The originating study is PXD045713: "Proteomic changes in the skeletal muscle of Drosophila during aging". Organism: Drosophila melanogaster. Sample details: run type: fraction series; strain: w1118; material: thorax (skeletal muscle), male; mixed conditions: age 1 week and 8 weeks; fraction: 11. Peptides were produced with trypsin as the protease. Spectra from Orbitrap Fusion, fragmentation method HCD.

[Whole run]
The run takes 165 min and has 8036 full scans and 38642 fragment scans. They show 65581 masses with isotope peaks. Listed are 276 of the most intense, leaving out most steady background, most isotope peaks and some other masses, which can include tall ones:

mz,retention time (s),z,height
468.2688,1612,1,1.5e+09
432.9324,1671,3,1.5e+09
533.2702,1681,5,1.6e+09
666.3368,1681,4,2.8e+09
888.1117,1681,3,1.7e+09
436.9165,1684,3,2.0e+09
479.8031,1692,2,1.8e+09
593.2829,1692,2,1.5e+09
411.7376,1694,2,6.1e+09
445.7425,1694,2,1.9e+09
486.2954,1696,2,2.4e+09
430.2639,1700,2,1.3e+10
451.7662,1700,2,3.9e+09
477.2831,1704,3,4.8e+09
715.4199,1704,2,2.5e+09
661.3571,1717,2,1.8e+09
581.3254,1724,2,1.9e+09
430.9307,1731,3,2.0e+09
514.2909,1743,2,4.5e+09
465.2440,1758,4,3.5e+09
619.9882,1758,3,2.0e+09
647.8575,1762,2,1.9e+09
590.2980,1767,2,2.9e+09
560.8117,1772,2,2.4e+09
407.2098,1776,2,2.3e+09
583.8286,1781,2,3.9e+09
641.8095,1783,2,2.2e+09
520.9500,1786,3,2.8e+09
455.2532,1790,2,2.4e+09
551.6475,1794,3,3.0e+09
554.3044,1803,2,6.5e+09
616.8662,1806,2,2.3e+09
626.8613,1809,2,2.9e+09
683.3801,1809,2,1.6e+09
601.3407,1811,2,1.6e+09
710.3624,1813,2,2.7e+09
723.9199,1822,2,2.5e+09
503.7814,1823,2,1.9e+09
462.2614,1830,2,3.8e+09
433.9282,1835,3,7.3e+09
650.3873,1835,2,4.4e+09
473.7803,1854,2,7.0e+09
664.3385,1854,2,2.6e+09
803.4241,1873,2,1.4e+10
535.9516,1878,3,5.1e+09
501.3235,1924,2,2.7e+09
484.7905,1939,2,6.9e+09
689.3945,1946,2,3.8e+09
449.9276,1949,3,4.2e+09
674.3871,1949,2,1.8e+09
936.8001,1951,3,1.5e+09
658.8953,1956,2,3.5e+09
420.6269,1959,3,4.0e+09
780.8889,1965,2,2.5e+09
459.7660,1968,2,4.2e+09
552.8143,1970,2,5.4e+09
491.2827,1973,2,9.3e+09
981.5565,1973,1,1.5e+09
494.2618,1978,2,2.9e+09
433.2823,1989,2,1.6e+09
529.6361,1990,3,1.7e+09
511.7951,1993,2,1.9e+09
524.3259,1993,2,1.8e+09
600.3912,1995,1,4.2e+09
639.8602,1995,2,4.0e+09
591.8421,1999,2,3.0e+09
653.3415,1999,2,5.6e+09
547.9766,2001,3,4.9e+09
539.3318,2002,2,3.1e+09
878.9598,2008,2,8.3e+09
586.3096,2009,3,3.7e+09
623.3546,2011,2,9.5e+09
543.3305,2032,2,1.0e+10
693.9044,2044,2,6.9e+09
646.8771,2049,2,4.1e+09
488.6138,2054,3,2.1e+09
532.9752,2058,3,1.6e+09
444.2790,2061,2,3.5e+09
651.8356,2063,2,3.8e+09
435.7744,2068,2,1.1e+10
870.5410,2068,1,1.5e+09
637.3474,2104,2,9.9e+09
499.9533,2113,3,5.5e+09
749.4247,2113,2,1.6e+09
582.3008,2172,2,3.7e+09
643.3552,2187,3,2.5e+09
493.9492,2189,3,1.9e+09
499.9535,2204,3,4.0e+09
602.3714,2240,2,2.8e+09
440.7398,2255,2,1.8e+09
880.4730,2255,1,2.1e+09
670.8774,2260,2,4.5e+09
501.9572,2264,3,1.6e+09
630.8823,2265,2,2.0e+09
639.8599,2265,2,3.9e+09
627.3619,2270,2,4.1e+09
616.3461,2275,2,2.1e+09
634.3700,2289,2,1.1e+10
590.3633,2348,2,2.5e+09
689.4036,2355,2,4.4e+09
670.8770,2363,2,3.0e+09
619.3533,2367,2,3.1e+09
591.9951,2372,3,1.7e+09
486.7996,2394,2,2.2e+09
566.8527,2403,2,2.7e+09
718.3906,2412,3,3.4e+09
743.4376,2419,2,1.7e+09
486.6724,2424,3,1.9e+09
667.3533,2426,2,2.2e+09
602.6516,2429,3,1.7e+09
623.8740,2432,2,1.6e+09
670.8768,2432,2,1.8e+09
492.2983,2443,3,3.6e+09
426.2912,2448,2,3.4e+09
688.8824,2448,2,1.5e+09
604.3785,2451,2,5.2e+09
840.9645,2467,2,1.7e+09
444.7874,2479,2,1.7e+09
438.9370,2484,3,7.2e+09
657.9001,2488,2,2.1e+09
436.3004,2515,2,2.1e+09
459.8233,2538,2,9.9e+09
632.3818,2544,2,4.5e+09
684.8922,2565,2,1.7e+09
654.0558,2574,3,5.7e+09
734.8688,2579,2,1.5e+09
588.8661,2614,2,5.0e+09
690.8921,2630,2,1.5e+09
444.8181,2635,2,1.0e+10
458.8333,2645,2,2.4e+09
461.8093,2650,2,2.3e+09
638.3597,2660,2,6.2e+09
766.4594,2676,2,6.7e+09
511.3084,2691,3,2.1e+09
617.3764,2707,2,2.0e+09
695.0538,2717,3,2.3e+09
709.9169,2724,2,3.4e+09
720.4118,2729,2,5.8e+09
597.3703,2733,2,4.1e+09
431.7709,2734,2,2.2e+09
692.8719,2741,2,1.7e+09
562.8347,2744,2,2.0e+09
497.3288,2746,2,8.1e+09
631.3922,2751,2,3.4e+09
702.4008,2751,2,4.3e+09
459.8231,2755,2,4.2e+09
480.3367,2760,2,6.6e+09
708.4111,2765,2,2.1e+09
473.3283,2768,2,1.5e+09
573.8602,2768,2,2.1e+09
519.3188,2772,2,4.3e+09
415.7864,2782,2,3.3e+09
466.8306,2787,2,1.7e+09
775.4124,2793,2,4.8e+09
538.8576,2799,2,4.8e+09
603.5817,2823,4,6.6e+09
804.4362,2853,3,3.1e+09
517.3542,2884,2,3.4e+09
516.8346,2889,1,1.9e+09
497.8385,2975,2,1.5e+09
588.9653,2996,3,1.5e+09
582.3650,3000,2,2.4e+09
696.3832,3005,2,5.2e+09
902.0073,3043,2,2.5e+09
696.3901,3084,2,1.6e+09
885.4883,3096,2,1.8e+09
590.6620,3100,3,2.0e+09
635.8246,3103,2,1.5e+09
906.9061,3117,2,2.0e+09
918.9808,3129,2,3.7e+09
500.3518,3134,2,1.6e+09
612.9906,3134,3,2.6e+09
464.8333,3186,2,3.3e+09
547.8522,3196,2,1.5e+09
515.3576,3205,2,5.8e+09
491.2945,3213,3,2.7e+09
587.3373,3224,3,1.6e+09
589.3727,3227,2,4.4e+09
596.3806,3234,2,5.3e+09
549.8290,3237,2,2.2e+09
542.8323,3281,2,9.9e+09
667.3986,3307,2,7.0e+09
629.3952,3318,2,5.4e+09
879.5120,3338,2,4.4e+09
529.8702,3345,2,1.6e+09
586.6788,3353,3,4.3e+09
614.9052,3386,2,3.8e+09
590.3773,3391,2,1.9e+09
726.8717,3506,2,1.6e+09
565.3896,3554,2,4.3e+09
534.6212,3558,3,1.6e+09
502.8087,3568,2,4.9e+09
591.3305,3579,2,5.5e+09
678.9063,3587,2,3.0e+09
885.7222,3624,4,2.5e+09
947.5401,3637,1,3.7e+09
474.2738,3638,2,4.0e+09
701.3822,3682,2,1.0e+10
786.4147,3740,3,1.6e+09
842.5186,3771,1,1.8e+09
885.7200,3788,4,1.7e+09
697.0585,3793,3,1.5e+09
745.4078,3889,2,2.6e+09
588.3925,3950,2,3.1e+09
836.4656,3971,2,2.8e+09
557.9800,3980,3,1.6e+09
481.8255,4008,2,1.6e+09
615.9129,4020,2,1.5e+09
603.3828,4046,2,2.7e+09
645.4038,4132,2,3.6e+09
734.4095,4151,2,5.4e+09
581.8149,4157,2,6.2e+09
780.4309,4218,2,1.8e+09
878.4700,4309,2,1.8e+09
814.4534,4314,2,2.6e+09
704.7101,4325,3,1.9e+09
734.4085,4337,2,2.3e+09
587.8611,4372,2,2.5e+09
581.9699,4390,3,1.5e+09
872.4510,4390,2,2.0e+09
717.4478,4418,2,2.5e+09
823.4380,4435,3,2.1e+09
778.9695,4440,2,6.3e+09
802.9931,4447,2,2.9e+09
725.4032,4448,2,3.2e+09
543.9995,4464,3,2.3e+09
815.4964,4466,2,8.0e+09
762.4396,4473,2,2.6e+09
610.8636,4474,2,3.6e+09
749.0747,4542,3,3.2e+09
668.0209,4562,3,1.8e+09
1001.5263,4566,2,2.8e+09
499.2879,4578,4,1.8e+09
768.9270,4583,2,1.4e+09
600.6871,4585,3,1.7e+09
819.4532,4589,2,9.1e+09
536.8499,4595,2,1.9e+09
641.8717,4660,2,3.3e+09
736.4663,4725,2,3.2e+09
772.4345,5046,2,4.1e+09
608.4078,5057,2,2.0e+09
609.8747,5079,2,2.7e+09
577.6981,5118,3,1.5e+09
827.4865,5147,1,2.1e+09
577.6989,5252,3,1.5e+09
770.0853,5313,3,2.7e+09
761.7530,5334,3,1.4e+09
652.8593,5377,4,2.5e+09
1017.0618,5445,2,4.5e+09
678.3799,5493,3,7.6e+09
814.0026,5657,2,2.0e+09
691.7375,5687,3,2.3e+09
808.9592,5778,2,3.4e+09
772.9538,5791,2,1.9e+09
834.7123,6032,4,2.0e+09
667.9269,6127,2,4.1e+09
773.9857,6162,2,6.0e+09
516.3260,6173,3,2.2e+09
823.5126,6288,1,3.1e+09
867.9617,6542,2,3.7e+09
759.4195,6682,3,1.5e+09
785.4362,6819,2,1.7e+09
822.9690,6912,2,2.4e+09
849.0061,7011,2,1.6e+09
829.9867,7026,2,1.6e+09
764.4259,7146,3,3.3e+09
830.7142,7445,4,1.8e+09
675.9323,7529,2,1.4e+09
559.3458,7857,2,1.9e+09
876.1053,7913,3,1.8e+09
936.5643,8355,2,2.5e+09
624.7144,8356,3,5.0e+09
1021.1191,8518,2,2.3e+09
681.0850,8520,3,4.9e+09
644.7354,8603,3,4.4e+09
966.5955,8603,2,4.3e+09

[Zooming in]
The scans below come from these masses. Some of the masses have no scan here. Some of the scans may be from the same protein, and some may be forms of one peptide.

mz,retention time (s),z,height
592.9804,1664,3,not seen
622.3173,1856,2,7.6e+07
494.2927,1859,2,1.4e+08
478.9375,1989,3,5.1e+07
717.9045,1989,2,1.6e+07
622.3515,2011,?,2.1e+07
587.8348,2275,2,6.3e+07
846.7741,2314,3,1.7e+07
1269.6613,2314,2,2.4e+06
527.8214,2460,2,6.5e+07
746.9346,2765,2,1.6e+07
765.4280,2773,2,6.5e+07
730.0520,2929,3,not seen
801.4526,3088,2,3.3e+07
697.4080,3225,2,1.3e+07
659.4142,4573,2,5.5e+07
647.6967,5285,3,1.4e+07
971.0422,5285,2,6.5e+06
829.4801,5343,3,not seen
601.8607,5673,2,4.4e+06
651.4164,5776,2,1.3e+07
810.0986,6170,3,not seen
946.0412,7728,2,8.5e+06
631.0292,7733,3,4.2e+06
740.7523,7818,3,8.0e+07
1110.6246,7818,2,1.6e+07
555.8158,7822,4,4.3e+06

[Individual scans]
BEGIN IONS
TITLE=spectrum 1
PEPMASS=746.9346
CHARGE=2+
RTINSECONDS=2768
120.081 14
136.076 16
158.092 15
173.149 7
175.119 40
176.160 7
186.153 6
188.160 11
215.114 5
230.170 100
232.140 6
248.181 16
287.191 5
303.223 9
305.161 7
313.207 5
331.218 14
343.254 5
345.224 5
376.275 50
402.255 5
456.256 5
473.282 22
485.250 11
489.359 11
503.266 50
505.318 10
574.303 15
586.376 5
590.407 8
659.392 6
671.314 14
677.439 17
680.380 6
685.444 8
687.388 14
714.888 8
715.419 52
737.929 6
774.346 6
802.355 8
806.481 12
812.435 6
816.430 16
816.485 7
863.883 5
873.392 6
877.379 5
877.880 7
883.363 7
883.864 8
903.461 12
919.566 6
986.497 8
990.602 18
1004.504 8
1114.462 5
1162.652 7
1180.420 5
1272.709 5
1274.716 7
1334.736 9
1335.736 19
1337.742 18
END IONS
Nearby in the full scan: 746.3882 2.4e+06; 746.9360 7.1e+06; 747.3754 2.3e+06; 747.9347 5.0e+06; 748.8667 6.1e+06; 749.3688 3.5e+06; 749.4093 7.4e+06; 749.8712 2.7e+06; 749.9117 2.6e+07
Peaks accounted for: {"230.170": "cleaved tag", "303.223": "a1", "331.218": "b1", "376.275": "y1", "485.250": "b3-H2O", "489.359": "y2", "503.266": "b3", "574.303": "b4", "590.407": "y3", "659.392": "a5", "677.439": "y4", "687.388": "b5", "737.929": "parent-H2O^2+", "806.481": "y5", "816.430": "b6", "903.461": "b7", "919.566": "y6", "986.497": "b8-H2O", "990.602": "y7", "1004.504": "b8", "1162.652": "y9"}
Plausible peptides:
#1 [TMT6plex]-TGDALESTIK[TMT6plex] | 99%

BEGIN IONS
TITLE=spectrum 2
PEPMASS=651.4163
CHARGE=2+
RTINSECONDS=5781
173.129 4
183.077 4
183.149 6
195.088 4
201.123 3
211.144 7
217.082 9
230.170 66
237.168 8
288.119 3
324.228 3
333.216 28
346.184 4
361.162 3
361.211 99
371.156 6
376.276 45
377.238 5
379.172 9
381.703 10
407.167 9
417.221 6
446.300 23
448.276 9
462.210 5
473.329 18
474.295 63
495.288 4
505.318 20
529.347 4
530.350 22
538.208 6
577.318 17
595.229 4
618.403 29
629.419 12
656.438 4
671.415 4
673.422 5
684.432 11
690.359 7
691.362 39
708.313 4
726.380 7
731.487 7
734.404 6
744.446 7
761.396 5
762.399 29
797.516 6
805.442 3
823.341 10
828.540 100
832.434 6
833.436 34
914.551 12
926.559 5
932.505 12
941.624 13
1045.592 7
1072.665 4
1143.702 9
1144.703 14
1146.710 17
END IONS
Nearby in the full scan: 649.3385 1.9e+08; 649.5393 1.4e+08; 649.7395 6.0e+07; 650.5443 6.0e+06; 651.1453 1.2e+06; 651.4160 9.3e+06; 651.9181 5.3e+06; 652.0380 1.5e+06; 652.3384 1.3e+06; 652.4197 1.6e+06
Peaks accounted for: {"183.149": "IP-CO internal", "211.144": "IP internal", "230.170": "cleaved tag", "324.228": "IPI internal", "333.216": "a1", "361.211": "b1", "376.276": "y1", "446.300": "a2", "474.295": "b2", "505.318": "y2", "618.403": "y3", "656.438": "a4", "684.432": "b4", "731.487": "y4", "797.516": "b5", "828.540": "y5", "926.559": "b6", "941.624": "y6"}
Plausible peptides:
#1 [TMT6plex]-MIPILEK[TMT6plex] | 50%
#2 [TMT6plex]-MLPILEK[TMT6plex] | 50%
Mass alone cannot separate the I and L versions.

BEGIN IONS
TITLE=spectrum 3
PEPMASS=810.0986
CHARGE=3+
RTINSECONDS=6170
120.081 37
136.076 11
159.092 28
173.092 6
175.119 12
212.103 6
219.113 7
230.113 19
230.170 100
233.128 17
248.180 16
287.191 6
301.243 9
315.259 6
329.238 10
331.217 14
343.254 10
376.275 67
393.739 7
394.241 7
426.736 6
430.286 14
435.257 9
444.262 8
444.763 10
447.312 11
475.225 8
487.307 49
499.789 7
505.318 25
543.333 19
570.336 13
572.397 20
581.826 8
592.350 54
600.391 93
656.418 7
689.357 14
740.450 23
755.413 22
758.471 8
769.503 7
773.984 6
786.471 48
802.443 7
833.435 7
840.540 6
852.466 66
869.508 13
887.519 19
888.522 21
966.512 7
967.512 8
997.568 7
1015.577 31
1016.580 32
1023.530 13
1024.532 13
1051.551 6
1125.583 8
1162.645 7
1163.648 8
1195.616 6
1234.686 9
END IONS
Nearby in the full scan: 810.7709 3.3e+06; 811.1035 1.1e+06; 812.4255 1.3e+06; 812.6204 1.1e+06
Peaks accounted for: {"120.081": "imm F", "136.076": "imm Y", "159.092": "imm W", "173.092": "AT internal", "212.103": "NP internal", "219.113": "FA internal", "230.113": "TQ internal", "230.170": "cleaved tag", "331.217": "b1", "376.275": "y1", "426.736": "y5^2+", "430.286": "b2", "487.307": "b3", "505.318": "y2", "572.397": "a4", "592.350": "y3", "600.391": "b4", "755.413": "y4", "758.471": "a5", "786.471": "b5", "852.466": "y5", "869.508": "b6-H2O", "887.519": "b6", "888.522": "b6 isotope", "966.512": "y6", "967.512": "y6 isotope", "997.568": "b7-H2O", "1015.577": "b7", "1016.580": "b7 isotope", "1023.530": "y7", "1024.532": "y7 isotope", "1162.645": "b8", "1163.648": "b8 isotope", "1195.616": "y9"}
Plausible peptides:
#1 [TMT6plex]-TVGIWTQFAATGNPYSEK[TMT6plex] | 99%

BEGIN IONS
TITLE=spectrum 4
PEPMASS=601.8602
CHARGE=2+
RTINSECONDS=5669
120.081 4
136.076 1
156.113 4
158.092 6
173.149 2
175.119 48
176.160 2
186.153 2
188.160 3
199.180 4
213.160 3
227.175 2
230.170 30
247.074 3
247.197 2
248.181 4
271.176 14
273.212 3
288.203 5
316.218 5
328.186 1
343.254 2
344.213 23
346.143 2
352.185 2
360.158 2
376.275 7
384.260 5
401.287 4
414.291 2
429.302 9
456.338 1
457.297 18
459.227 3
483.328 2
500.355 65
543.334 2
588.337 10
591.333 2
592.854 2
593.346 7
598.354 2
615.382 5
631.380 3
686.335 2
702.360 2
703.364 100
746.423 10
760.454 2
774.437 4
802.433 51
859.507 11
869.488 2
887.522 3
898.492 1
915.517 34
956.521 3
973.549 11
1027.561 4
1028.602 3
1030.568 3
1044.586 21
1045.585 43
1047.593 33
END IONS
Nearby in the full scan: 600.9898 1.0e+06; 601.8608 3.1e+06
Peaks accounted for: {"158.092": "y1-NH3", "175.119": "y1", "199.180": "LI-CO internal", "213.160": "VL internal", "227.175": "LI internal", "230.170": "cleaved tag", "247.074": "MD internal", "271.176": "y2-NH3", "288.203": "y2", "316.218": "a1", "328.186": "DVL internal", "344.213": "b1", "346.143": "MDV internal", "360.158": "IMD internal", "384.260": "y3-NH3", "401.287": "y3", "429.302": "a2", "457.297": "b2", "459.227": "IMDV internal", "483.328": "y4-NH3", "500.355": "y4", "588.337": "b3", "592.854": "parent-H2O^2+", "593.346": "parent-NH3^2+", "598.354": "y5-NH3", "615.382": "y5", "686.335": "b4-NH3", "703.364": "b4", "746.423": "y6", "774.437": "a5", "802.433": "b5", "859.507": "y7", "887.522": "a6", "898.492": "b6-NH3", "915.517": "b6", "1028.602": "b7"}
Plausible peptides:
#1 [TMT6plex]-NIMDVLIR | 99%

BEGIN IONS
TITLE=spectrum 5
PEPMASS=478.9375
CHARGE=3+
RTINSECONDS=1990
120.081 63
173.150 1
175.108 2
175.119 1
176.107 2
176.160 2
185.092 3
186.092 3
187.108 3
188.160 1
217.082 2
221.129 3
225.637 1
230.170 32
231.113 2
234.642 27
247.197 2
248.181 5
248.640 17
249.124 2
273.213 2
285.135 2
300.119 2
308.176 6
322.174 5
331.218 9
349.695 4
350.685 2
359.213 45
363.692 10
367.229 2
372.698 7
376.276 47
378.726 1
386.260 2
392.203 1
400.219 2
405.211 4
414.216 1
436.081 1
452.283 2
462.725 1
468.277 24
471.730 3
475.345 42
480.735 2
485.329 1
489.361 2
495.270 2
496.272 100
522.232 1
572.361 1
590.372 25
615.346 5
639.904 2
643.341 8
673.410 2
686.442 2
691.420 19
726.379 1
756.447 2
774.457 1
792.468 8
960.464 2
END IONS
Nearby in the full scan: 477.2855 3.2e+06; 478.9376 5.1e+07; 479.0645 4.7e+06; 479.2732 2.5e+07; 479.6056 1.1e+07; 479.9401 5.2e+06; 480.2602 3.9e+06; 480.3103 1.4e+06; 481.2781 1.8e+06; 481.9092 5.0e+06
Peaks accounted for: {"120.081": "imm F", "217.082": "TD internal", "221.129": "FT-CO internal", "230.170": "cleaved tag", "231.113": "FT-H2O internal", "248.640": "b2^2+", "249.124": "FT internal", "285.135": "HF internal", "322.174": "b3^2+", "331.218": "a1", "359.213": "b1", "363.692": "b4-H2O^2+", "372.698": "b4^2+", "376.276": "y1", "414.216": "b5-H2O^2+", "468.277": "a2", "471.730": "b6-H2O^2+", "475.345": "y2", "480.735": "b6^2+", "496.272": "b2", "572.361": "y3-H2O", "590.372": "y3", "615.346": "a3", "643.341": "b3", "673.410": "y4-H2O", "691.420": "y4", "726.379": "b4-H2O", "774.457": "y5-H2O", "792.468": "y5", "960.464": "b6"}
Plausible peptides:
#1 [TMT6plex]-EHFTTDVK[TMT6plex] | 99%

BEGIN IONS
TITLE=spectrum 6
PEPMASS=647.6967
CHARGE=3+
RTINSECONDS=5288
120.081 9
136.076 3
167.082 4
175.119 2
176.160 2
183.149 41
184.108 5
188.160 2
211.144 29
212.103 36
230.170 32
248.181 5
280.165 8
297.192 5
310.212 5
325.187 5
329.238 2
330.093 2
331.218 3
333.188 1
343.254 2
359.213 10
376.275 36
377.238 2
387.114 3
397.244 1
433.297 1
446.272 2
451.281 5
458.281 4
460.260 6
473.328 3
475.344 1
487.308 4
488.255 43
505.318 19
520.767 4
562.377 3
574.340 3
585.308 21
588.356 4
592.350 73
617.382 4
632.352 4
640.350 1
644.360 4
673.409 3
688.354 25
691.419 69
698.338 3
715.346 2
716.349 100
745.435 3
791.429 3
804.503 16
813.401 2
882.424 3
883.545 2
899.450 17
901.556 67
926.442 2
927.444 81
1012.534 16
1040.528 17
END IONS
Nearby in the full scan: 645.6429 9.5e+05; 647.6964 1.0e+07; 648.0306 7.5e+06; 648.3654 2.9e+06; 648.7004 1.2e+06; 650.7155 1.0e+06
Peaks accounted for: {"183.149": "IP-CO internal", "184.108": "PN-CO internal", "211.144": "IP internal", "212.103": "PN internal", "230.170": "cleaved tag", "310.212": "PIV internal", "325.187": "PNI internal", "331.218": "a1", "359.213": "b1", "376.275": "y1", "397.244": "PIVS internal", "451.281": "y6^2+", "460.260": "a2", "487.308": "y2-H2O", "488.255": "b2", "505.318": "y2", "574.340": "y3-H2O", "585.308": "b3", "592.350": "y3", "673.409": "y4-H2O", "688.354": "a4", "691.419": "y4", "698.338": "b4-H2O", "716.349": "b4", "804.503": "y5", "813.401": "b5", "883.545": "y6-H2O", "899.450": "a6", "901.556": "y6", "927.444": "b6", "1012.534": "a7", "1040.528": "b7"}
Plausible peptides:
#1 [TMT6plex]-EEPMPNIPIVSEK[TMT6plex] | 99%

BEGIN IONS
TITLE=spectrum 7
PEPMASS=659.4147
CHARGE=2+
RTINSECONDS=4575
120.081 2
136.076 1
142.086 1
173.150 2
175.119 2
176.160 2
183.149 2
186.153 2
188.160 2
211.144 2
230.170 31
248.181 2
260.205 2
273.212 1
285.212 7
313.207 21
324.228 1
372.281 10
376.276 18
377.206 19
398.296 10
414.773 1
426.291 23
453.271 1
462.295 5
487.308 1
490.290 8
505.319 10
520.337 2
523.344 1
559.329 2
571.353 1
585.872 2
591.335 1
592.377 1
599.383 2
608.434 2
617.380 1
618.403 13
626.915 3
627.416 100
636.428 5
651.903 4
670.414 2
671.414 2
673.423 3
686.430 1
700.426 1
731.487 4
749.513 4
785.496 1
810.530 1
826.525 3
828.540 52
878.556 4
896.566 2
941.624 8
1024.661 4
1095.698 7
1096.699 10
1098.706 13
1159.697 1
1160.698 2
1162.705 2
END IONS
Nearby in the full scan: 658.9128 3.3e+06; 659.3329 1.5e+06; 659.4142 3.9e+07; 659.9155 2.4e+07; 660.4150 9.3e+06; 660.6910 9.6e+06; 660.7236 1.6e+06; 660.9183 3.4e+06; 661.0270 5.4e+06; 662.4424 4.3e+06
Peaks accounted for: {"230.170": "cleaved tag", "324.228": "IPI internal", "376.276": "y1", "377.206": "b1", "414.773": "y5^2+", "426.291": "b2-CH4SO", "453.271": "PILE internal", "462.295": "a2", "487.308": "y2-H2O", "490.290": "b2", "505.319": "y2", "523.344": "b3-CH4SO", "618.403": "y3", "627.416": "parent-CH4SO^2+", "636.428": "b4-CH4SO", "700.426": "b4", "731.487": "y4", "749.513": "b5-CH4SO", "810.530": "y5-H2O", "828.540": "y5", "878.556": "b6-CH4SO", "941.624": "y6"}
Plausible peptides:
#1 [TMT6plex]-M[Oxidation]IPILEK[TMT6plex] | 50%
#2 [TMT6plex]-M[Oxidation]LPILEK[TMT6plex] | 50%
Mass alone cannot separate the I and L versions.

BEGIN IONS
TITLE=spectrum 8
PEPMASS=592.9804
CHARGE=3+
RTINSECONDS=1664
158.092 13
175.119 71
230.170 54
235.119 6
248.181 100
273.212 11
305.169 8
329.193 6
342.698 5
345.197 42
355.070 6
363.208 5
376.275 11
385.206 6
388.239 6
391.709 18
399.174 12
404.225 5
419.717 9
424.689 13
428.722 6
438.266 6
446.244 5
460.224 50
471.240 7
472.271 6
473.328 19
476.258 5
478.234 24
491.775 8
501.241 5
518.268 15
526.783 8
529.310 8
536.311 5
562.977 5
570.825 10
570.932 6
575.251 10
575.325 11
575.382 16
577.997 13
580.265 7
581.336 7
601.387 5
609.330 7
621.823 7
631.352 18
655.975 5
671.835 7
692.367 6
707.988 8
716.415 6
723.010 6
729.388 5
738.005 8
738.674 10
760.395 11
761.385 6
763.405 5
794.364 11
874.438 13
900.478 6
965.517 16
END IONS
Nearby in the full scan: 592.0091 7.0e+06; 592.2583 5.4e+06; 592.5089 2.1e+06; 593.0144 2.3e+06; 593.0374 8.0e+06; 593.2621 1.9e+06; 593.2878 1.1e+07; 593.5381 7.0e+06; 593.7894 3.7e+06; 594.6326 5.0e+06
Peaks accounted for: {"230.170": "cleaved tag", "305.169": "b4^2+", "376.275": "y1", "472.271": "b3", "473.328": "y2", "580.265": "b9-NH3^2+", "581.336": "a4", "601.387": "y3", "609.330": "b4", "692.367": "b5-CH4SO", "716.415": "y4", "763.405": "b6-CH4SO"}
Plausible peptides:
#1 [TMT6plex]-NAGHM[Oxidation]APHDQPK[TMT6plex] | 60%
#2 another sequence or form | 40%

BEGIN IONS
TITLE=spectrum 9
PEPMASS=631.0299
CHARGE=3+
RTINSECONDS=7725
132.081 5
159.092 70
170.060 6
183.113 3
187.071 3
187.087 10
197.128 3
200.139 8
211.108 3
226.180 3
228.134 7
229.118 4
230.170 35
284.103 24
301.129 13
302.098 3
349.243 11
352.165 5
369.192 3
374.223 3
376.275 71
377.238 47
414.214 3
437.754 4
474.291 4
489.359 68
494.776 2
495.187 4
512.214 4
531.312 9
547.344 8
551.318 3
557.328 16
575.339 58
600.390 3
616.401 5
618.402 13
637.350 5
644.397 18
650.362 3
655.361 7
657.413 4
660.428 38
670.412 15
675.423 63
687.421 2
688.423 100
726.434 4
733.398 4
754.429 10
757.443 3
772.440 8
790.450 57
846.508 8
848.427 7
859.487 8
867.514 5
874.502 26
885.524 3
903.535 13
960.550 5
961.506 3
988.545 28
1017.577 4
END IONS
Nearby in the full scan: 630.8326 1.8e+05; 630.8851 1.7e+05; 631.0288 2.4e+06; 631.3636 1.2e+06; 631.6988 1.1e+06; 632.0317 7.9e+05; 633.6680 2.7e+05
Peaks accounted for: {"159.092": "imm W", "187.071": "GE internal", "200.139": "NL-CO internal", "228.134": "NL internal", "229.118": "LD internal", "230.170": "cleaved tag", "301.129": "WN internal", "302.098": "DGE internal", "349.243": "a1", "376.275": "y1", "377.238": "b1", "414.214": "IWN internal", "474.291": "b2", "489.359": "y2", "547.344": "a3", "557.328": "b3-H2O", "575.339": "b3", "600.390": "y3-H2O", "618.402": "y3", "650.362": "y9-NH3^2+", "657.413": "y4-H2O", "660.428": "a4", "670.412": "b4-H2O", "675.423": "y4", "688.423": "b4", "772.440": "y5-H2O", "790.450": "y5", "846.508": "a5", "874.502": "b5", "885.524": "y6-H2O", "903.535": "y6", "960.550": "a6", "988.545": "b6", "1017.577": "y7"}
Plausible peptides:
#1 [TMT6plex]-FPTIWNLDGELK[TMT6plex] | 99%

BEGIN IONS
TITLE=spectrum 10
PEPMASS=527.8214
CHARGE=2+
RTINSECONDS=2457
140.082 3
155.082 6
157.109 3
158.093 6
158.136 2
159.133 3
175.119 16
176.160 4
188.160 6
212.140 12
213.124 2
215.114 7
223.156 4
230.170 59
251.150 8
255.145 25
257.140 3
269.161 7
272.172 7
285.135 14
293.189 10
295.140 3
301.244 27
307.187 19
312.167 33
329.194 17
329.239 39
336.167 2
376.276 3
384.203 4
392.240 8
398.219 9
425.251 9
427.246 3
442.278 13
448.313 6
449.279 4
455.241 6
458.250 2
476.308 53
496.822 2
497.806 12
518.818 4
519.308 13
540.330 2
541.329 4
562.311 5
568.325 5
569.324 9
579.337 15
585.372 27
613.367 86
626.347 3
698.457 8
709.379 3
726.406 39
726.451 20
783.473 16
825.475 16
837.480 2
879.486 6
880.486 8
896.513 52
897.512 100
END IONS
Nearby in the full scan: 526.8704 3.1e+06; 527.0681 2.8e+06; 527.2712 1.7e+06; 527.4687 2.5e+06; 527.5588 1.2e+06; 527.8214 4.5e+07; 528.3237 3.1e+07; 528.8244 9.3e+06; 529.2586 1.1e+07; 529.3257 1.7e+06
Peaks accounted for: {"155.082": "GP internal", "157.109": "y1-H2O", "158.093": "y1-NH3", "175.119": "y1", "223.156": "HI-CO internal", "230.170": "cleaved tag", "251.150": "HI internal", "255.145": "y2-NH3", "257.140": "FH-CO internal", "272.172": "y2", "285.135": "FH internal", "301.244": "a1", "312.167": "y3-NH3", "329.194": "y3", "329.239": "b1", "392.240": "b5^2+", "398.219": "FHI internal", "425.251": "y4-NH3", "442.278": "y4", "448.313": "a2", "455.241": "FHIG internal", "476.308": "b2", "518.818": "parent-H2O^2+", "519.308": "parent-NH3^2+", "562.311": "y5-NH3", "579.337": "y5", "585.372": "a3", "613.367": "b3", "698.457": "a4", "709.379": "y6-NH3", "726.406": "y6", "726.451": "b4", "783.473": "b5"}
Plausible peptides:
#1 [TMT6plex]-VFHIGPR | 99%

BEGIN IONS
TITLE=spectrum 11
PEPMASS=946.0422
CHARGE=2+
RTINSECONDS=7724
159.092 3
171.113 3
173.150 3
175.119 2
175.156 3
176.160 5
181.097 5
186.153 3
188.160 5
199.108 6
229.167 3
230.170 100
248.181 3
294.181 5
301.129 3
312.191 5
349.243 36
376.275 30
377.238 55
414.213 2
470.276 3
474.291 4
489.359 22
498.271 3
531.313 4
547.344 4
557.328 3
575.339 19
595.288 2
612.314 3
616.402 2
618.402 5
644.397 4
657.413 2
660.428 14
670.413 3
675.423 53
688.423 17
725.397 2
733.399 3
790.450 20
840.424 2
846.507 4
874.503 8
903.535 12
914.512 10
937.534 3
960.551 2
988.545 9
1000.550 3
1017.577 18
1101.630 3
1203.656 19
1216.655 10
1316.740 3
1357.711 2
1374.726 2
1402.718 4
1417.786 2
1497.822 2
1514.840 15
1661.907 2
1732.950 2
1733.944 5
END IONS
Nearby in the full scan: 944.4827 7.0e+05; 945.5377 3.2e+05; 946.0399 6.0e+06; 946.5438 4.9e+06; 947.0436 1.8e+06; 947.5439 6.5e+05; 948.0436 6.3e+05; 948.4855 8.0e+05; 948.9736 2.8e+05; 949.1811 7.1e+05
Same neutral mass as scan 9, in a different charge state and at about the same time. The peaks in common include scan 9's b6, y1, y2, y3, y4, y5, y6 and y7.
Peaks accounted for: {"159.092": "imm W", "171.113": "PT-CO internal", "181.097": "PT-H2O internal", "199.108": "PT internal", "230.170": "cleaved tag", "294.181": "PTI-H2O internal", "301.129": "WN internal", "312.191": "PTI internal", "349.243": "a1", "376.275": "y1", "377.238": "b1", "414.213": "IWN internal", "474.291": "b2", "489.359": "y2", "498.271": "PTIW internal", "547.344": "a3", "557.328": "b3-H2O", "575.339": "b3", "612.314": "PTIWN internal", "618.402": "y3", "657.413": "y4-H2O", "660.428": "a4", "670.413": "b4-H2O", "675.423": "y4", "688.423": "b4", "725.397": "PTIWNL internal", "790.450": "y5", "846.507": "a5", "874.503": "b5", "903.535": "y6", "937.534": "parent-NH3^2+", "960.551": "a6", "988.545": "b6", "1000.550": "y7-NH3", "1017.577": "y7", "1101.630": "b7", "1203.656": "y8", "1216.655": "b8", "1316.740": "y9", "1374.726": "a10", "1402.718": "b10", "1417.786": "y10", "1514.840": "y11"}
Plausible peptides:
#1 [TMT6plex]-FPTIWNLDGELK[TMT6plex] | 99%

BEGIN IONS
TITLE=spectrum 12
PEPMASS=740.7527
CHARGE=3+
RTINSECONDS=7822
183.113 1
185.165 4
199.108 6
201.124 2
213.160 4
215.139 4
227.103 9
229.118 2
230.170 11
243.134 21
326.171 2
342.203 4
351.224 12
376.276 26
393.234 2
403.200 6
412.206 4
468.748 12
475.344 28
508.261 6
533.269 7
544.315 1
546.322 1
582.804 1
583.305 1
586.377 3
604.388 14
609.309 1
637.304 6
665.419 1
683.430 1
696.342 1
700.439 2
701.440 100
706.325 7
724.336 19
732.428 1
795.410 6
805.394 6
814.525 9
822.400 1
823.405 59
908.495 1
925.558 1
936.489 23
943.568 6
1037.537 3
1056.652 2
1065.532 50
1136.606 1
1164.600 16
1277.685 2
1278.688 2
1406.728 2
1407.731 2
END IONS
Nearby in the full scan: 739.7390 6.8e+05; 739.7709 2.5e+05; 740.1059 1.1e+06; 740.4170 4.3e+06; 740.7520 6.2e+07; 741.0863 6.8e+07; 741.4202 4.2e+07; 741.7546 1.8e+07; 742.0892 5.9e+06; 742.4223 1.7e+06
Peaks accounted for: {"185.165": "VL-CO internal", "199.108": "PE-CO internal", "201.124": "EV-CO internal", "213.160": "VL internal", "215.139": "LE-CO internal", "227.103": "PE internal", "229.118": "EV internal", "230.170": "cleaved tag", "243.134": "LE internal", "326.171": "PEV internal", "342.203": "VLE internal", "351.224": "y4^2+", "376.276": "y1", "393.234": "b1", "475.344": "y2", "508.261": "b2", "586.377": "y3-H2O", "604.388": "y3", "609.309": "a3", "637.304": "b3", "683.430": "y4-H2O", "696.342": "a4", "701.440": "y4", "706.325": "b4-H2O", "724.336": "b4", "795.410": "a5", "805.394": "b5-H2O", "814.525": "y5", "823.405": "b5", "908.495": "a6", "925.558": "y6-H2O", "936.489": "b6", "943.568": "y6", "1037.537": "a7", "1056.652": "y7", "1065.532": "b7", "1136.606": "a8", "1164.600": "b8", "1277.685": "b9", "1278.688": "b9 isotope", "1406.728": "b10", "1407.731": "b10 isotope"}
Plausible peptides:
#1 [TMT6plex]-YDESVLEVIELPEVK[TMT6plex] | 99%

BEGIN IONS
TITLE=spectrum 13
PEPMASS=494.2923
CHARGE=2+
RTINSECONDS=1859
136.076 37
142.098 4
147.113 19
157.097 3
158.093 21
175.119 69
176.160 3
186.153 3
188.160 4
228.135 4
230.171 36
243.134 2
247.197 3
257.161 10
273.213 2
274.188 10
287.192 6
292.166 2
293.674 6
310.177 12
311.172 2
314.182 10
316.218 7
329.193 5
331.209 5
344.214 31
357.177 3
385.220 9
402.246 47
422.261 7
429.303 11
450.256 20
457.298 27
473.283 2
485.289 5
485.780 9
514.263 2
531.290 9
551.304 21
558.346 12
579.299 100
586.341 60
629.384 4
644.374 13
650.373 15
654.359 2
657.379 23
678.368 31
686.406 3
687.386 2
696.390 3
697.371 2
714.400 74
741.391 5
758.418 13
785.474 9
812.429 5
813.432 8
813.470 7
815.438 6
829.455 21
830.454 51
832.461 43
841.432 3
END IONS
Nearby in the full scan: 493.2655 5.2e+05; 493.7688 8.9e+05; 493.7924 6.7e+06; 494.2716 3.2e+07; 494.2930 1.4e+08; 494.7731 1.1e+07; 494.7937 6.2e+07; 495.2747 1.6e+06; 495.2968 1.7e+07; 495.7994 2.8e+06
Peaks accounted for: {"157.097": "GV internal", "158.093": "y1-NH3", "175.119": "y1", "228.135": "AGV internal", "230.171": "cleaved tag", "243.134": "LE internal", "257.161": "y2-NH3", "274.188": "y2", "314.182": "y3-NH3", "316.218": "a1", "331.209": "y3", "344.214": "b1", "357.177": "EAGV internal", "385.220": "y4-NH3", "402.246": "y4", "429.303": "a2", "457.298": "b2", "485.289": "parent-H2O^2+", "485.780": "parent-NH3^2+", "514.263": "y5-NH3", "531.290": "y5", "558.346": "a3", "586.341": "b3", "629.384": "a4", "644.374": "y6", "657.379": "b4", "686.406": "a5", "696.390": "b5-H2O", "697.371": "b5-NH3", "714.400": "b5", "785.474": "a6", "813.470": "b6"}
Plausible peptides:
#1 [TMT6plex]-NLEAGVR | 99%

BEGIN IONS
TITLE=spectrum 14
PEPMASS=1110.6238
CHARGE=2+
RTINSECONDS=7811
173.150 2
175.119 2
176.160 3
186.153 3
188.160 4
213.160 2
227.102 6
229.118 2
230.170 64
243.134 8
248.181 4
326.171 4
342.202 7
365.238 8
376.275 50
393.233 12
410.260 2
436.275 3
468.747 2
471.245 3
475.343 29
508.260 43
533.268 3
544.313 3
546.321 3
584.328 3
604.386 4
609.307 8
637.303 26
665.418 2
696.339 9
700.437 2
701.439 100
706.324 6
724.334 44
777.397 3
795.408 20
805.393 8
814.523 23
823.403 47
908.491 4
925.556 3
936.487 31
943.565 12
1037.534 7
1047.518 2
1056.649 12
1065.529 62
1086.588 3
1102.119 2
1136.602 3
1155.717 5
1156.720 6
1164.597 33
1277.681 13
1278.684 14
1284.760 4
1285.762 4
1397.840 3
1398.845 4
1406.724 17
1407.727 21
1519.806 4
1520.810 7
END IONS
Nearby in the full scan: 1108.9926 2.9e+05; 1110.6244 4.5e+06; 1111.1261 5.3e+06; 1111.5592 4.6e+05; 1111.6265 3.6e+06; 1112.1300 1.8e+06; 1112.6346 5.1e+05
The same neutral mass as scan 12, in a different charge state and at about the same time. Shared peaks include that scan's b10, y1, y2, y3, y4, y5, y6 and y7.
Peaks accounted for: {"213.160": "VL internal", "227.102": "PE internal", "229.118": "EV internal", "230.170": "cleaved tag", "243.134": "LE internal", "326.171": "PEV internal", "342.202": "VLE internal", "365.238": "a1", "376.275": "y1", "393.233": "b1", "471.245": "EVIE internal", "475.343": "y2", "508.260": "b2", "604.386": "y3", "609.307": "a3", "637.303": "b3", "696.339": "a4", "701.439": "y4", "706.324": "b4-H2O", "724.334": "b4", "795.408": "a5", "805.393": "b5-H2O", "814.523": "y5", "823.403": "b5", "908.491": "a6", "925.556": "y6-H2O", "936.487": "b6", "943.565": "y6", "1037.534": "a7", "1047.518": "b7-H2O", "1056.649": "y7", "1065.529": "b7", "1102.119": "parent-NH3^2+", "1136.602": "a8", "1155.717": "y8", "1156.720": "y8 isotope", "1164.597": "b8", "1277.681": "b9", "1278.684": "b9 isotope", "1284.760": "y9", "1285.762": "y9 isotope", "1397.840": "y10", "1398.845": "y10 isotope", "1406.724": "b10", "1407.727": "b10 isotope", "1519.806": "b11", "1520.810": "b11 isotope"}
Plausible peptides:
#1 [TMT6plex]-YDESVLEVIELPEVK[TMT6plex] | 99%

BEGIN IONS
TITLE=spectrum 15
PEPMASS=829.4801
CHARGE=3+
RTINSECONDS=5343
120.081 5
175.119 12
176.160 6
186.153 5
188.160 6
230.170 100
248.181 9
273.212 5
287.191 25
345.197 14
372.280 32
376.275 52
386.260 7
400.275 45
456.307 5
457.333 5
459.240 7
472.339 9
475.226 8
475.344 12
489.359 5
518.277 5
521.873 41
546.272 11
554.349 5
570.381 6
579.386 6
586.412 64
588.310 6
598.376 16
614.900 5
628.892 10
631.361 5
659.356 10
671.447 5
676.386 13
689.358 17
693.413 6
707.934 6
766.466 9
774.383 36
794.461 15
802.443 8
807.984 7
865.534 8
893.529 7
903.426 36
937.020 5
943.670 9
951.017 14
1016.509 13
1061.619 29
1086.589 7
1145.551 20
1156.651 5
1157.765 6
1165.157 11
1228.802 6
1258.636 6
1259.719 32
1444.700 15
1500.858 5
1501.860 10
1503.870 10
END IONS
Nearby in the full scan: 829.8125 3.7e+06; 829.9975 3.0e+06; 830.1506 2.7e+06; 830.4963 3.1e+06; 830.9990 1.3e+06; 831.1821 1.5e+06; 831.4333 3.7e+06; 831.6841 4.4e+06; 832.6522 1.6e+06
Peaks accounted for: {"230.170": "cleaved tag", "345.197": "b1", "376.275": "y1", "457.333": "VK[TMT6plex] internal", "459.240": "b2", "472.339": "y4^2+", "489.359": "y2", "518.277": "a3", "521.873": "y5^2+", "546.272": "b3", "570.381": "y6-H2O^2+", "579.386": "y6^2+", "586.412": "y3", "614.900": "y7^2+", "631.361": "a4", "659.356": "b4", "671.447": "y8^2+", "774.383": "b5", "903.426": "b6", "943.670": "y4", "951.017": "b13^2+", "1016.509": "b7", "1145.551": "b8", "1157.765": "y6", "1228.802": "y7", "1258.636": "b9", "1444.700": "b11"}
Plausible peptides:
#1 [TMT6plex]-DNSLDEIELADVK[TMT6plex]PIK[TMT6plex] | 99%

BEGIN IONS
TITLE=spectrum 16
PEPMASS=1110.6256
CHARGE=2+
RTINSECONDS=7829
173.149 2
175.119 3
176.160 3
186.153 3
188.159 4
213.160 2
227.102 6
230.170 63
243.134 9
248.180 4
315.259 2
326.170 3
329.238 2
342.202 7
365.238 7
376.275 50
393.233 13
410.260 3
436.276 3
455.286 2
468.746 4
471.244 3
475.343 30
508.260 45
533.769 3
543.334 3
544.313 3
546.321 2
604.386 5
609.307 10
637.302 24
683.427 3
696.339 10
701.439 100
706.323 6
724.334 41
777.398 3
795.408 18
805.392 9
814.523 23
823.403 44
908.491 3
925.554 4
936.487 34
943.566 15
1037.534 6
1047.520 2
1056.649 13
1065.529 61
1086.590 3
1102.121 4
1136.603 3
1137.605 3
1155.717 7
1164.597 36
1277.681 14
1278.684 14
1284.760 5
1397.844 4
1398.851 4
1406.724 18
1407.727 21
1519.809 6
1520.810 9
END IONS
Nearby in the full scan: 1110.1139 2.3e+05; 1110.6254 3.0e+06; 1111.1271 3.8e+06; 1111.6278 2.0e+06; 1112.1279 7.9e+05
Same neutral mass as scan 12, at another charge and at about the same time. Shared peaks include scan 12's b10, y1, y2, y3, y4, y5, y6 and y7.
Peaks accounted for: {"213.160": "VL internal", "227.102": "PE internal", "230.170": "cleaved tag", "243.134": "LE internal", "326.170": "PEV internal", "342.202": "VLE internal", "365.238": "a1", "376.275": "y1", "393.233": "b1", "455.286": "LEVI internal", "471.244": "EVIE internal", "475.343": "y2", "508.260": "b2", "604.386": "y3", "609.307": "a3", "637.302": "b3", "683.427": "y4-H2O", "696.339": "a4", "701.439": "y4", "706.323": "b4-H2O", "724.334": "b4", "795.408": "a5", "805.392": "b5-H2O", "814.523": "y5", "823.403": "b5", "908.491": "a6", "925.554": "y6-H2O", "936.487": "b6", "943.566": "y6", "1037.534": "a7", "1047.520": "b7-H2O", "1056.649": "y7", "1065.529": "b7", "1136.603": "a8", "1137.605": "a8 isotope", "1155.717": "y8", "1164.597": "b8", "1277.681": "b9", "1278.684": "b9 isotope", "1284.760": "y9", "1397.844": "y10", "1398.851": "y10 isotope", "1406.724": "b10", "1407.727": "b10 isotope", "1519.809": "b11", "1520.810": "b11 isotope"}
Plausible peptides:
#1 [TMT6plex]-YDESVLEVIELPEVK[TMT6plex] | 99%

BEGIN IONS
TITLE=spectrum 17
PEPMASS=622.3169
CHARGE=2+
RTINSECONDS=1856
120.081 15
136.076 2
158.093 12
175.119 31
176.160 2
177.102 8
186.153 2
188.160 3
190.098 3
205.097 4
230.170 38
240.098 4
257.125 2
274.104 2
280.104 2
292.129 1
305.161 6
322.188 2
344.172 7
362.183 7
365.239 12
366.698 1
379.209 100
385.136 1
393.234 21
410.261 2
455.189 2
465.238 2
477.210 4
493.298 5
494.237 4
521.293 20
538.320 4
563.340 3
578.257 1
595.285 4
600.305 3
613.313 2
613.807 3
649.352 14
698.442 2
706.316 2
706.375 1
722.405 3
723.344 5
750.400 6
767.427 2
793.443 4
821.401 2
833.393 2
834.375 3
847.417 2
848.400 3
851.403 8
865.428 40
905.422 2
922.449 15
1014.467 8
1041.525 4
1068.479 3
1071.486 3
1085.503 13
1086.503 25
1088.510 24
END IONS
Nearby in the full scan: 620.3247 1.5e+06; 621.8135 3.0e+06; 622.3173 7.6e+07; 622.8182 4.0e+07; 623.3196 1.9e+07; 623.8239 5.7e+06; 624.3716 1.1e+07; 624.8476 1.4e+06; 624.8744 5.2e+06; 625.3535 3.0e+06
Peaks accounted for: {"120.081": "imm F", "136.076": "imm Y", "158.093": "y1-NH3", "175.119": "y1", "177.102": "GF-CO internal", "205.097": "GF internal", "230.170": "cleaved tag", "257.125": "QQ internal", "274.104": "TDG internal", "305.161": "y2-NH3", "322.188": "y2", "362.183": "y3-NH3", "365.239": "a1", "379.209": "y3", "393.234": "b1", "477.210": "y4-NH3", "493.298": "a2", "494.237": "y4", "521.293": "b2", "578.257": "y5-NH3", "595.285": "y5", "613.313": "parent-H2O^2+", "613.807": "parent-NH3^2+", "649.352": "b3", "706.316": "y6-NH3", "722.405": "a4", "723.344": "y6", "750.400": "b4", "833.393": "y7-H2O", "834.375": "y7-NH3", "847.417": "b5-H2O", "848.400": "b5-NH3", "851.403": "y7", "865.428": "b5", "905.422": "b6-NH3", "922.449": "b6"}
Plausible peptides:
#1 [TMT6plex]-YQQTDGFR | 99%

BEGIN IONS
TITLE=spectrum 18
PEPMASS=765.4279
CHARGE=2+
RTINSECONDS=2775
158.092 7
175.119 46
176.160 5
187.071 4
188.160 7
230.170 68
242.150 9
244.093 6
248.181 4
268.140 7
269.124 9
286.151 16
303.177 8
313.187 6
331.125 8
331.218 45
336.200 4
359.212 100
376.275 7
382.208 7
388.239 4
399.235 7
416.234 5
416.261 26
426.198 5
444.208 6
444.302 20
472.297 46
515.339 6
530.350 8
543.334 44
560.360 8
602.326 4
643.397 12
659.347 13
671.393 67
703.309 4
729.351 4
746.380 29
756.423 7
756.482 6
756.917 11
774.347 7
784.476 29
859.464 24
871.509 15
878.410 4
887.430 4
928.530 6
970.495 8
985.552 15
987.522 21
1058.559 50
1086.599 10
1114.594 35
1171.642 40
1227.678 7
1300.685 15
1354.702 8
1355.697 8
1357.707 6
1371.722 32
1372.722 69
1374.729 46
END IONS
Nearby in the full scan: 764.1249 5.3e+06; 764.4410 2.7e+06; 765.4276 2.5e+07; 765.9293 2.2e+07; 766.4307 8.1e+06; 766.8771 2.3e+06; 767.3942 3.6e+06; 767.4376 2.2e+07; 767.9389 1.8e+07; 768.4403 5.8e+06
Peaks accounted for: {"158.092": "y1-NH3", "175.119": "y1", "187.071": "GE internal", "230.170": "cleaved tag", "242.150": "QL internal", "244.093": "GGE internal", "286.151": "y2-NH3", "303.177": "y2", "313.187": "IAQ internal", "331.125": "SGGE internal", "331.218": "a1", "359.212": "b1", "399.235": "y3-NH3", "416.261": "y3", "444.302": "a2", "472.297": "b2", "515.339": "a3", "543.334": "b3", "602.326": "y5", "643.397": "a4", "659.347": "y6", "671.393": "b4", "729.351": "y7-NH3", "746.380": "y7", "756.423": "parent-H2O^2+", "756.482": "a5", "756.917": "parent-NH3^2+", "784.476": "b5", "859.464": "y8", "871.509": "b6", "928.530": "b7", "970.495": "y9-NH3", "985.552": "b8", "987.522": "y9", "1058.559": "y10", "1086.599": "a9", "1114.594": "b9", "1171.642": "y11", "1227.678": "b10"}
Plausible peptides:
#1 [TMT6plex]-EIAQLSGGELQR | 99%

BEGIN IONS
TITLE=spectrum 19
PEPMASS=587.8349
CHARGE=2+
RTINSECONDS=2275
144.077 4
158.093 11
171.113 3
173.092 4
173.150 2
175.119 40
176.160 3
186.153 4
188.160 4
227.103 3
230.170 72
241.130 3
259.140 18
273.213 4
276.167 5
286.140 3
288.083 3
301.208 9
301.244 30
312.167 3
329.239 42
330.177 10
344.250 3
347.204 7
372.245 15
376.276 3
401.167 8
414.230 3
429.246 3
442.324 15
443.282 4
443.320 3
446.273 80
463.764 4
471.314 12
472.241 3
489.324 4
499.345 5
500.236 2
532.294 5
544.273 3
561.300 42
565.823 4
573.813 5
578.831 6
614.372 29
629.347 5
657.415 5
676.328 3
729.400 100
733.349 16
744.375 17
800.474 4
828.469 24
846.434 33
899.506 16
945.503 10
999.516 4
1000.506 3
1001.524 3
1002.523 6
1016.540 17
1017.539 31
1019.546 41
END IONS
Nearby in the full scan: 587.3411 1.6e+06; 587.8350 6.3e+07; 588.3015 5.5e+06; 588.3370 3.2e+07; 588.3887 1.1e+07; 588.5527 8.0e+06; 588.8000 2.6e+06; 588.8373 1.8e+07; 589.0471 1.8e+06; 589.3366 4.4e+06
Peaks accounted for: {"158.093": "y1-NH3", "171.113": "LG internal", "173.092": "AT internal", "175.119": "y1", "230.170": "cleaved tag", "259.140": "y2-NH3", "276.167": "y2", "286.140": "LGD internal", "288.083": "GDD internal", "301.244": "a1", "329.239": "b1", "330.177": "y3-NH3", "347.204": "y3", "401.167": "LGDD internal", "429.246": "y4-NH3", "442.324": "b2", "446.273": "y4", "499.345": "b3", "544.273": "y5-NH3", "561.300": "y5", "578.831": "parent-H2O^2+", "614.372": "b4", "676.328": "y6", "729.400": "b5", "733.349": "y7", "800.474": "a6", "828.469": "b6", "846.434": "y8", "899.506": "b7"}
Plausible peptides:
#1 [TMT6plex]-VLGDDVATR | 99%

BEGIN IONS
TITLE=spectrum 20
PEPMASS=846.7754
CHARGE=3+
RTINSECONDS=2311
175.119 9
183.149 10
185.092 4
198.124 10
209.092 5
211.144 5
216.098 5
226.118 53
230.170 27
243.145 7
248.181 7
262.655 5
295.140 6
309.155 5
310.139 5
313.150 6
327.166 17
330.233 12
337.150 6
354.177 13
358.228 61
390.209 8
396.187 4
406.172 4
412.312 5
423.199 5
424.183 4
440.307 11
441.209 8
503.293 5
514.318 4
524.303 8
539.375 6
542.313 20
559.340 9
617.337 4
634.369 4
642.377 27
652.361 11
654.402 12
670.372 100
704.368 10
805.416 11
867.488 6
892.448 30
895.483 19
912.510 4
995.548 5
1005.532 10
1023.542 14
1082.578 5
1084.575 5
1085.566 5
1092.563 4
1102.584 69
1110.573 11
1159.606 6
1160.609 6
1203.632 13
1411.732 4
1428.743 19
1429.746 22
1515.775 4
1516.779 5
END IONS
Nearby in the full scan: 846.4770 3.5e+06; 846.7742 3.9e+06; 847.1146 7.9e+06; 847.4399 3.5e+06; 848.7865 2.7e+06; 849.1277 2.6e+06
Peaks accounted for: {"175.119": "y1", "183.149": "PL-CO internal", "185.092": "PS internal", "198.124": "QP-CO internal", "211.144": "PL internal", "216.098": "SQ internal", "226.118": "QP internal", "230.170": "cleaved tag", "243.145": "y4-H2O^2+", "295.140": "PSQ-H2O internal", "309.155": "PQT-H2O internal", "313.150": "PSQ internal", "327.166": "PQT internal", "330.233": "a1", "354.177": "QPQ internal", "358.228": "b1", "390.209": "y3", "441.209": "SQPQ internal", "503.293": "y4", "514.318": "a3", "524.303": "b3-H2O", "542.313": "b3", "617.337": "y5", "642.377": "a4", "652.361": "b4-H2O", "670.372": "b4", "704.368": "y6", "805.416": "y7", "867.488": "a6", "892.448": "y8", "895.483": "b6", "995.548": "a7", "1005.532": "y9", "1023.542": "b7", "1082.578": "a8", "1084.575": "y10-H2O", "1085.566": "y10-NH3", "1092.563": "b8-H2O", "1102.584": "y10", "1110.573": "b8", "1203.632": "y11", "1428.743": "y13", "1429.746": "y13 isotope", "1515.775": "y14", "1516.779": "y14 isotope"}
Plausible peptides:
#1 [TMT6plex]-QPSQPQQSPQTPLSTSNLSQR | 99%

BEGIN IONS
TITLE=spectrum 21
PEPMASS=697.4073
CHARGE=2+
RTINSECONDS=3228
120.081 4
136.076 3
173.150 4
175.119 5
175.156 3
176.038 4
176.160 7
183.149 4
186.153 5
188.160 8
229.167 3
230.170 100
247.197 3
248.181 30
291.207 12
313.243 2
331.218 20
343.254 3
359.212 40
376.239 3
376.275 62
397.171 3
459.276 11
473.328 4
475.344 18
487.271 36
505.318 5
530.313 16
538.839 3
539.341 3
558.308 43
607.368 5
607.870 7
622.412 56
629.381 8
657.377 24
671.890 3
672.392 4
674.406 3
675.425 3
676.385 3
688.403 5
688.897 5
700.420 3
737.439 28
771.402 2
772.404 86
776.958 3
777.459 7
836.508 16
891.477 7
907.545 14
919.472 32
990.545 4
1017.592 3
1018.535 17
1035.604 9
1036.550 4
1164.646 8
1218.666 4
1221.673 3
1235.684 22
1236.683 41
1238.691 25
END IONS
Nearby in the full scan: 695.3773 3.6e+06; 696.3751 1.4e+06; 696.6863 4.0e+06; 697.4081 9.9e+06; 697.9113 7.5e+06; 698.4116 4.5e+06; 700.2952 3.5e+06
Peaks accounted for: {"120.081": "imm F", "230.170": "cleaved tag", "331.218": "a1", "359.212": "b1", "376.275": "y1", "459.276": "a2", "475.344": "y2", "487.271": "b2", "530.313": "a3", "558.308": "b3", "622.412": "y3", "629.381": "a4", "657.377": "b4", "688.403": "parent-H2O^2+", "688.897": "parent-NH3^2+", "737.439": "y4", "772.404": "b5", "836.508": "y5", "891.477": "a6", "907.545": "y6", "919.472": "b6", "990.545": "a7", "1017.592": "y7-H2O", "1018.535": "b7", "1035.604": "y7"}
Plausible peptides:
#1 [TMT6plex]-EQAVDFVK[TMT6plex] | 99%

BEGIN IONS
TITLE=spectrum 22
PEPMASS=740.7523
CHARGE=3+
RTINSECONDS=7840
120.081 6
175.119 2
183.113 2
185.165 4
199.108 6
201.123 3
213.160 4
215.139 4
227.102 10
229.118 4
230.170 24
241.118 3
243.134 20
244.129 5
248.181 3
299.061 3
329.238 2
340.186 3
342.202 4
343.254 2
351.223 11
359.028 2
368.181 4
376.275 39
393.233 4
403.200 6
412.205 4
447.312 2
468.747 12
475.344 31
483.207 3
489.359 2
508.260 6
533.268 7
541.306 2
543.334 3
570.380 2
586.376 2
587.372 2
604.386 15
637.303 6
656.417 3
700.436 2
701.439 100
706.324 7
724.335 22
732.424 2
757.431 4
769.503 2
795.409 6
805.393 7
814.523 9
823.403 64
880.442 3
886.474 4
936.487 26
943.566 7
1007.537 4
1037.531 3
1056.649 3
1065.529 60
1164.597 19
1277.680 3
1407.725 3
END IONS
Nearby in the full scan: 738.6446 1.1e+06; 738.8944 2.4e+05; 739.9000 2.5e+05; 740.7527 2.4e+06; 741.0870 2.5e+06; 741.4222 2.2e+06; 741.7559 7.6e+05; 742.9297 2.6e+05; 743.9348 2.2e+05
The same precursor as scan 12 and at about the same time. Recurring here: scan 12's y1, y2, y3, y4, y4^2+, y5, y6 and y7.
Peaks accounted for: {"185.165": "VL-CO internal", "199.108": "PE-CO internal", "201.123": "EV-CO internal", "213.160": "VL internal", "215.139": "LE-CO internal", "227.102": "PE internal", "229.118": "EV internal", "230.170": "cleaved tag", "243.134": "LE internal", "340.186": "ELP internal", "342.202": "VLE internal", "351.223": "y4^2+", "376.275": "y1", "393.233": "b1", "475.344": "y2", "508.260": "b2", "586.376": "y3-H2O", "604.386": "y3", "637.303": "b3", "701.439": "y4", "706.324": "b4-H2O", "724.335": "b4", "795.409": "a5", "805.393": "b5-H2O", "814.523": "y5", "823.403": "b5", "936.487": "b6", "943.566": "y6", "1037.531": "a7", "1056.649": "y7", "1065.529": "b7", "1164.597": "b8", "1277.680": "b9"}
Plausible peptides:
#1 [TMT6plex]-YDESVLEVIELPEVK[TMT6plex] | 99%

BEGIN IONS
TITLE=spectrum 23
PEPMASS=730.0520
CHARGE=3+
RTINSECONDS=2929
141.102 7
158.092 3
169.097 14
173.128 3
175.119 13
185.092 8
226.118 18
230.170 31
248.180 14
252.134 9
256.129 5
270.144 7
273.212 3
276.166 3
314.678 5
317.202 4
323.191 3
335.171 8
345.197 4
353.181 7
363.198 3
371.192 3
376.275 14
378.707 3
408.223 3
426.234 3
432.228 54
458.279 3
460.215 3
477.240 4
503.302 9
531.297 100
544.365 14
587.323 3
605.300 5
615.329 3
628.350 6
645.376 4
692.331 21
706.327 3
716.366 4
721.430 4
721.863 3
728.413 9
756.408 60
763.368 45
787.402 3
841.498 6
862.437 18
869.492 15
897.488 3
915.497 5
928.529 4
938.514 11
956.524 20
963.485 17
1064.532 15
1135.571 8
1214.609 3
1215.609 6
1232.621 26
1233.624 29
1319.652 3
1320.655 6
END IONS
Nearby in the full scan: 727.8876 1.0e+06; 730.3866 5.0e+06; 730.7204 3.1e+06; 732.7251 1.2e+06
Peaks accounted for: {"141.102": "PA-CO internal", "158.092": "y1-NH3", "169.097": "PA internal", "175.119": "y1", "185.092": "SP internal", "226.118": "PQ internal", "230.170": "cleaved tag", "252.134": "PAT-H2O internal", "256.129": "SPA internal", "270.144": "PAT internal", "276.166": "y2", "317.202": "b1", "363.198": "y3", "371.192": "PATT internal", "426.234": "PQLS internal", "432.228": "b2", "460.215": "y4-NH3", "477.240": "y4", "503.302": "a3", "531.297": "b3", "605.300": "y5", "628.350": "b4", "692.331": "y6", "728.413": "a5", "756.408": "b5", "763.368": "y7", "841.498": "a6", "862.437": "y8", "869.492": "b6", "928.529": "a7", "938.514": "b7-H2O", "956.524": "b7", "963.485": "y9", "1064.532": "y10", "1135.571": "y11", "1214.609": "y12-H2O", "1232.621": "y12", "1233.624": "y12 isotope", "1319.652": "y13"}
Plausible peptides:
#1 [TMT6plex]-SDVPQLSPATTVASQNSTR | 99%

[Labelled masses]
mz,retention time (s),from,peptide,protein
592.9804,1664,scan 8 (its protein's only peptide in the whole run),[TMT6plex]-NAGHM[Oxidation]APHDQPK[TMT6plex] (uncertain),"Carboxypeptidase (Q9VDT5), if the peptide is right (rests on one peptide)"
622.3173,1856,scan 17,[TMT6plex]-YQQTDGFR,VGAT
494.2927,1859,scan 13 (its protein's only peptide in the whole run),[TMT6plex]-NLEAGVR,Mic26-27 (rests on one peptide)
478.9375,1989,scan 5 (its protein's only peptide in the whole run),[TMT6plex]-EHFTTDVK[TMT6plex],"Uncharacterized protein, isoform C (A8DY95) (rests on one peptide)"
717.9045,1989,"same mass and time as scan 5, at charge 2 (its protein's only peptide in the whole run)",[TMT6plex]-EHFTTDVK[TMT6plex],"Uncharacterized protein, isoform C (A8DY95) (rests on one peptide)"
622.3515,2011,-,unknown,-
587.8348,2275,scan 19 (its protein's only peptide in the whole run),[TMT6plex]-VLGDDVATR,RH61964p (Q9VMM9) (rests on one peptide)
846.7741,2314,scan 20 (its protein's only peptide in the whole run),[TMT6plex]-QPSQPQQSPQTPLSTSNLSQR,btz (rests on one peptide)
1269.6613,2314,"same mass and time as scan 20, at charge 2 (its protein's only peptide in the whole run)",[TMT6plex]-QPSQPQQSPQTPLSTSNLSQR,btz (rests on one peptide)
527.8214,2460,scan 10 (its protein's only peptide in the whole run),[TMT6plex]-VFHIGPR,Prosbeta3 (rests on one peptide)
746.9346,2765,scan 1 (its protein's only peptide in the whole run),[TMT6plex]-TGDALESTIK[TMT6plex],pds5 (rests on one peptide)
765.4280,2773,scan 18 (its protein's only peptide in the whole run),[TMT6plex]-EIAQLSGGELQR,pix (rests on one peptide)
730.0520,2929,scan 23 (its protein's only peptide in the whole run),[TMT6plex]-SDVPQLSPATTVASQNSTR,"Uncharacterized protein, isoform A (Q9VK42) (rests on one peptide)"
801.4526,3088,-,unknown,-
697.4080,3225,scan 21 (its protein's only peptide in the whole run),[TMT6plex]-EQAVDFVK[TMT6plex],E3 ubiquitin-protein ligase (F6M9W0) (rests on one peptide)
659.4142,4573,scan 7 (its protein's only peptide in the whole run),[TMT6plex]-M[Oxidation]IPILEK[TMT6plex] (I or L uncertain),Uncharacterized protein (Q8IPF4) (rests on one peptide)
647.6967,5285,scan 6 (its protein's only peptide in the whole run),[TMT6plex]-EEPMPNIPIVSEK[TMT6plex],"I[[h]] channel, isoform E (A1Z9N7) (rests on one peptide)"
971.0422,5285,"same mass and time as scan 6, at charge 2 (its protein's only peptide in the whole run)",[TMT6plex]-EEPMPNIPIVSEK[TMT6plex],"I[[h]] channel, isoform E (A1Z9N7) (rests on one peptide)"
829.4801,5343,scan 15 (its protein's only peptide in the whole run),[TMT6plex]-DNSLDEIELADVK[TMT6plex]PIK[TMT6plex],Cpsf160 (rests on one peptide)
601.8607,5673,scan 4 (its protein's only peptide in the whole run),[TMT6plex]-NIMDVLIR,cDIP (rests on one peptide)
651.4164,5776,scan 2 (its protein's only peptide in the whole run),[TMT6plex]-MIPILEK[TMT6plex] (I or L uncertain),Uncharacterized protein (Q8IPF4) (rests on one peptide)
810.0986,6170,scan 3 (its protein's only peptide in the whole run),[TMT6plex]-TVGIWTQFAATGNPYSEK[TMT6plex],alpha-Est7 (rests on one peptide)
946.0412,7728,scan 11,[TMT6plex]-FPTIWNLDGELK[TMT6plex],VGAT
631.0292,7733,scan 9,[TMT6plex]-FPTIWNLDGELK[TMT6plex],VGAT
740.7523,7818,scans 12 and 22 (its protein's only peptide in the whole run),[TMT6plex]-YDESVLEVIELPEVK[TMT6plex],GH28721p (Q9VW00) (rests on one peptide)
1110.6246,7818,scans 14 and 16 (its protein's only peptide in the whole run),[TMT6plex]-YDESVLEVIELPEVK[TMT6plex],GH28721p (Q9VW00) (rests on one peptide)
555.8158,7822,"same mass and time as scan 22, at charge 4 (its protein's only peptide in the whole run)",[TMT6plex]-YDESVLEVIELPEVK[TMT6plex],GH28721p (Q9VW00) (rests on one peptide)

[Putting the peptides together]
- Scans 9, 11 and 17: 2 peptides of Vesicular inhibitory amino acid transporter (VGAT, A1Z9M6). These scans cover residues 111-118 and 442-453 of its 549 residues.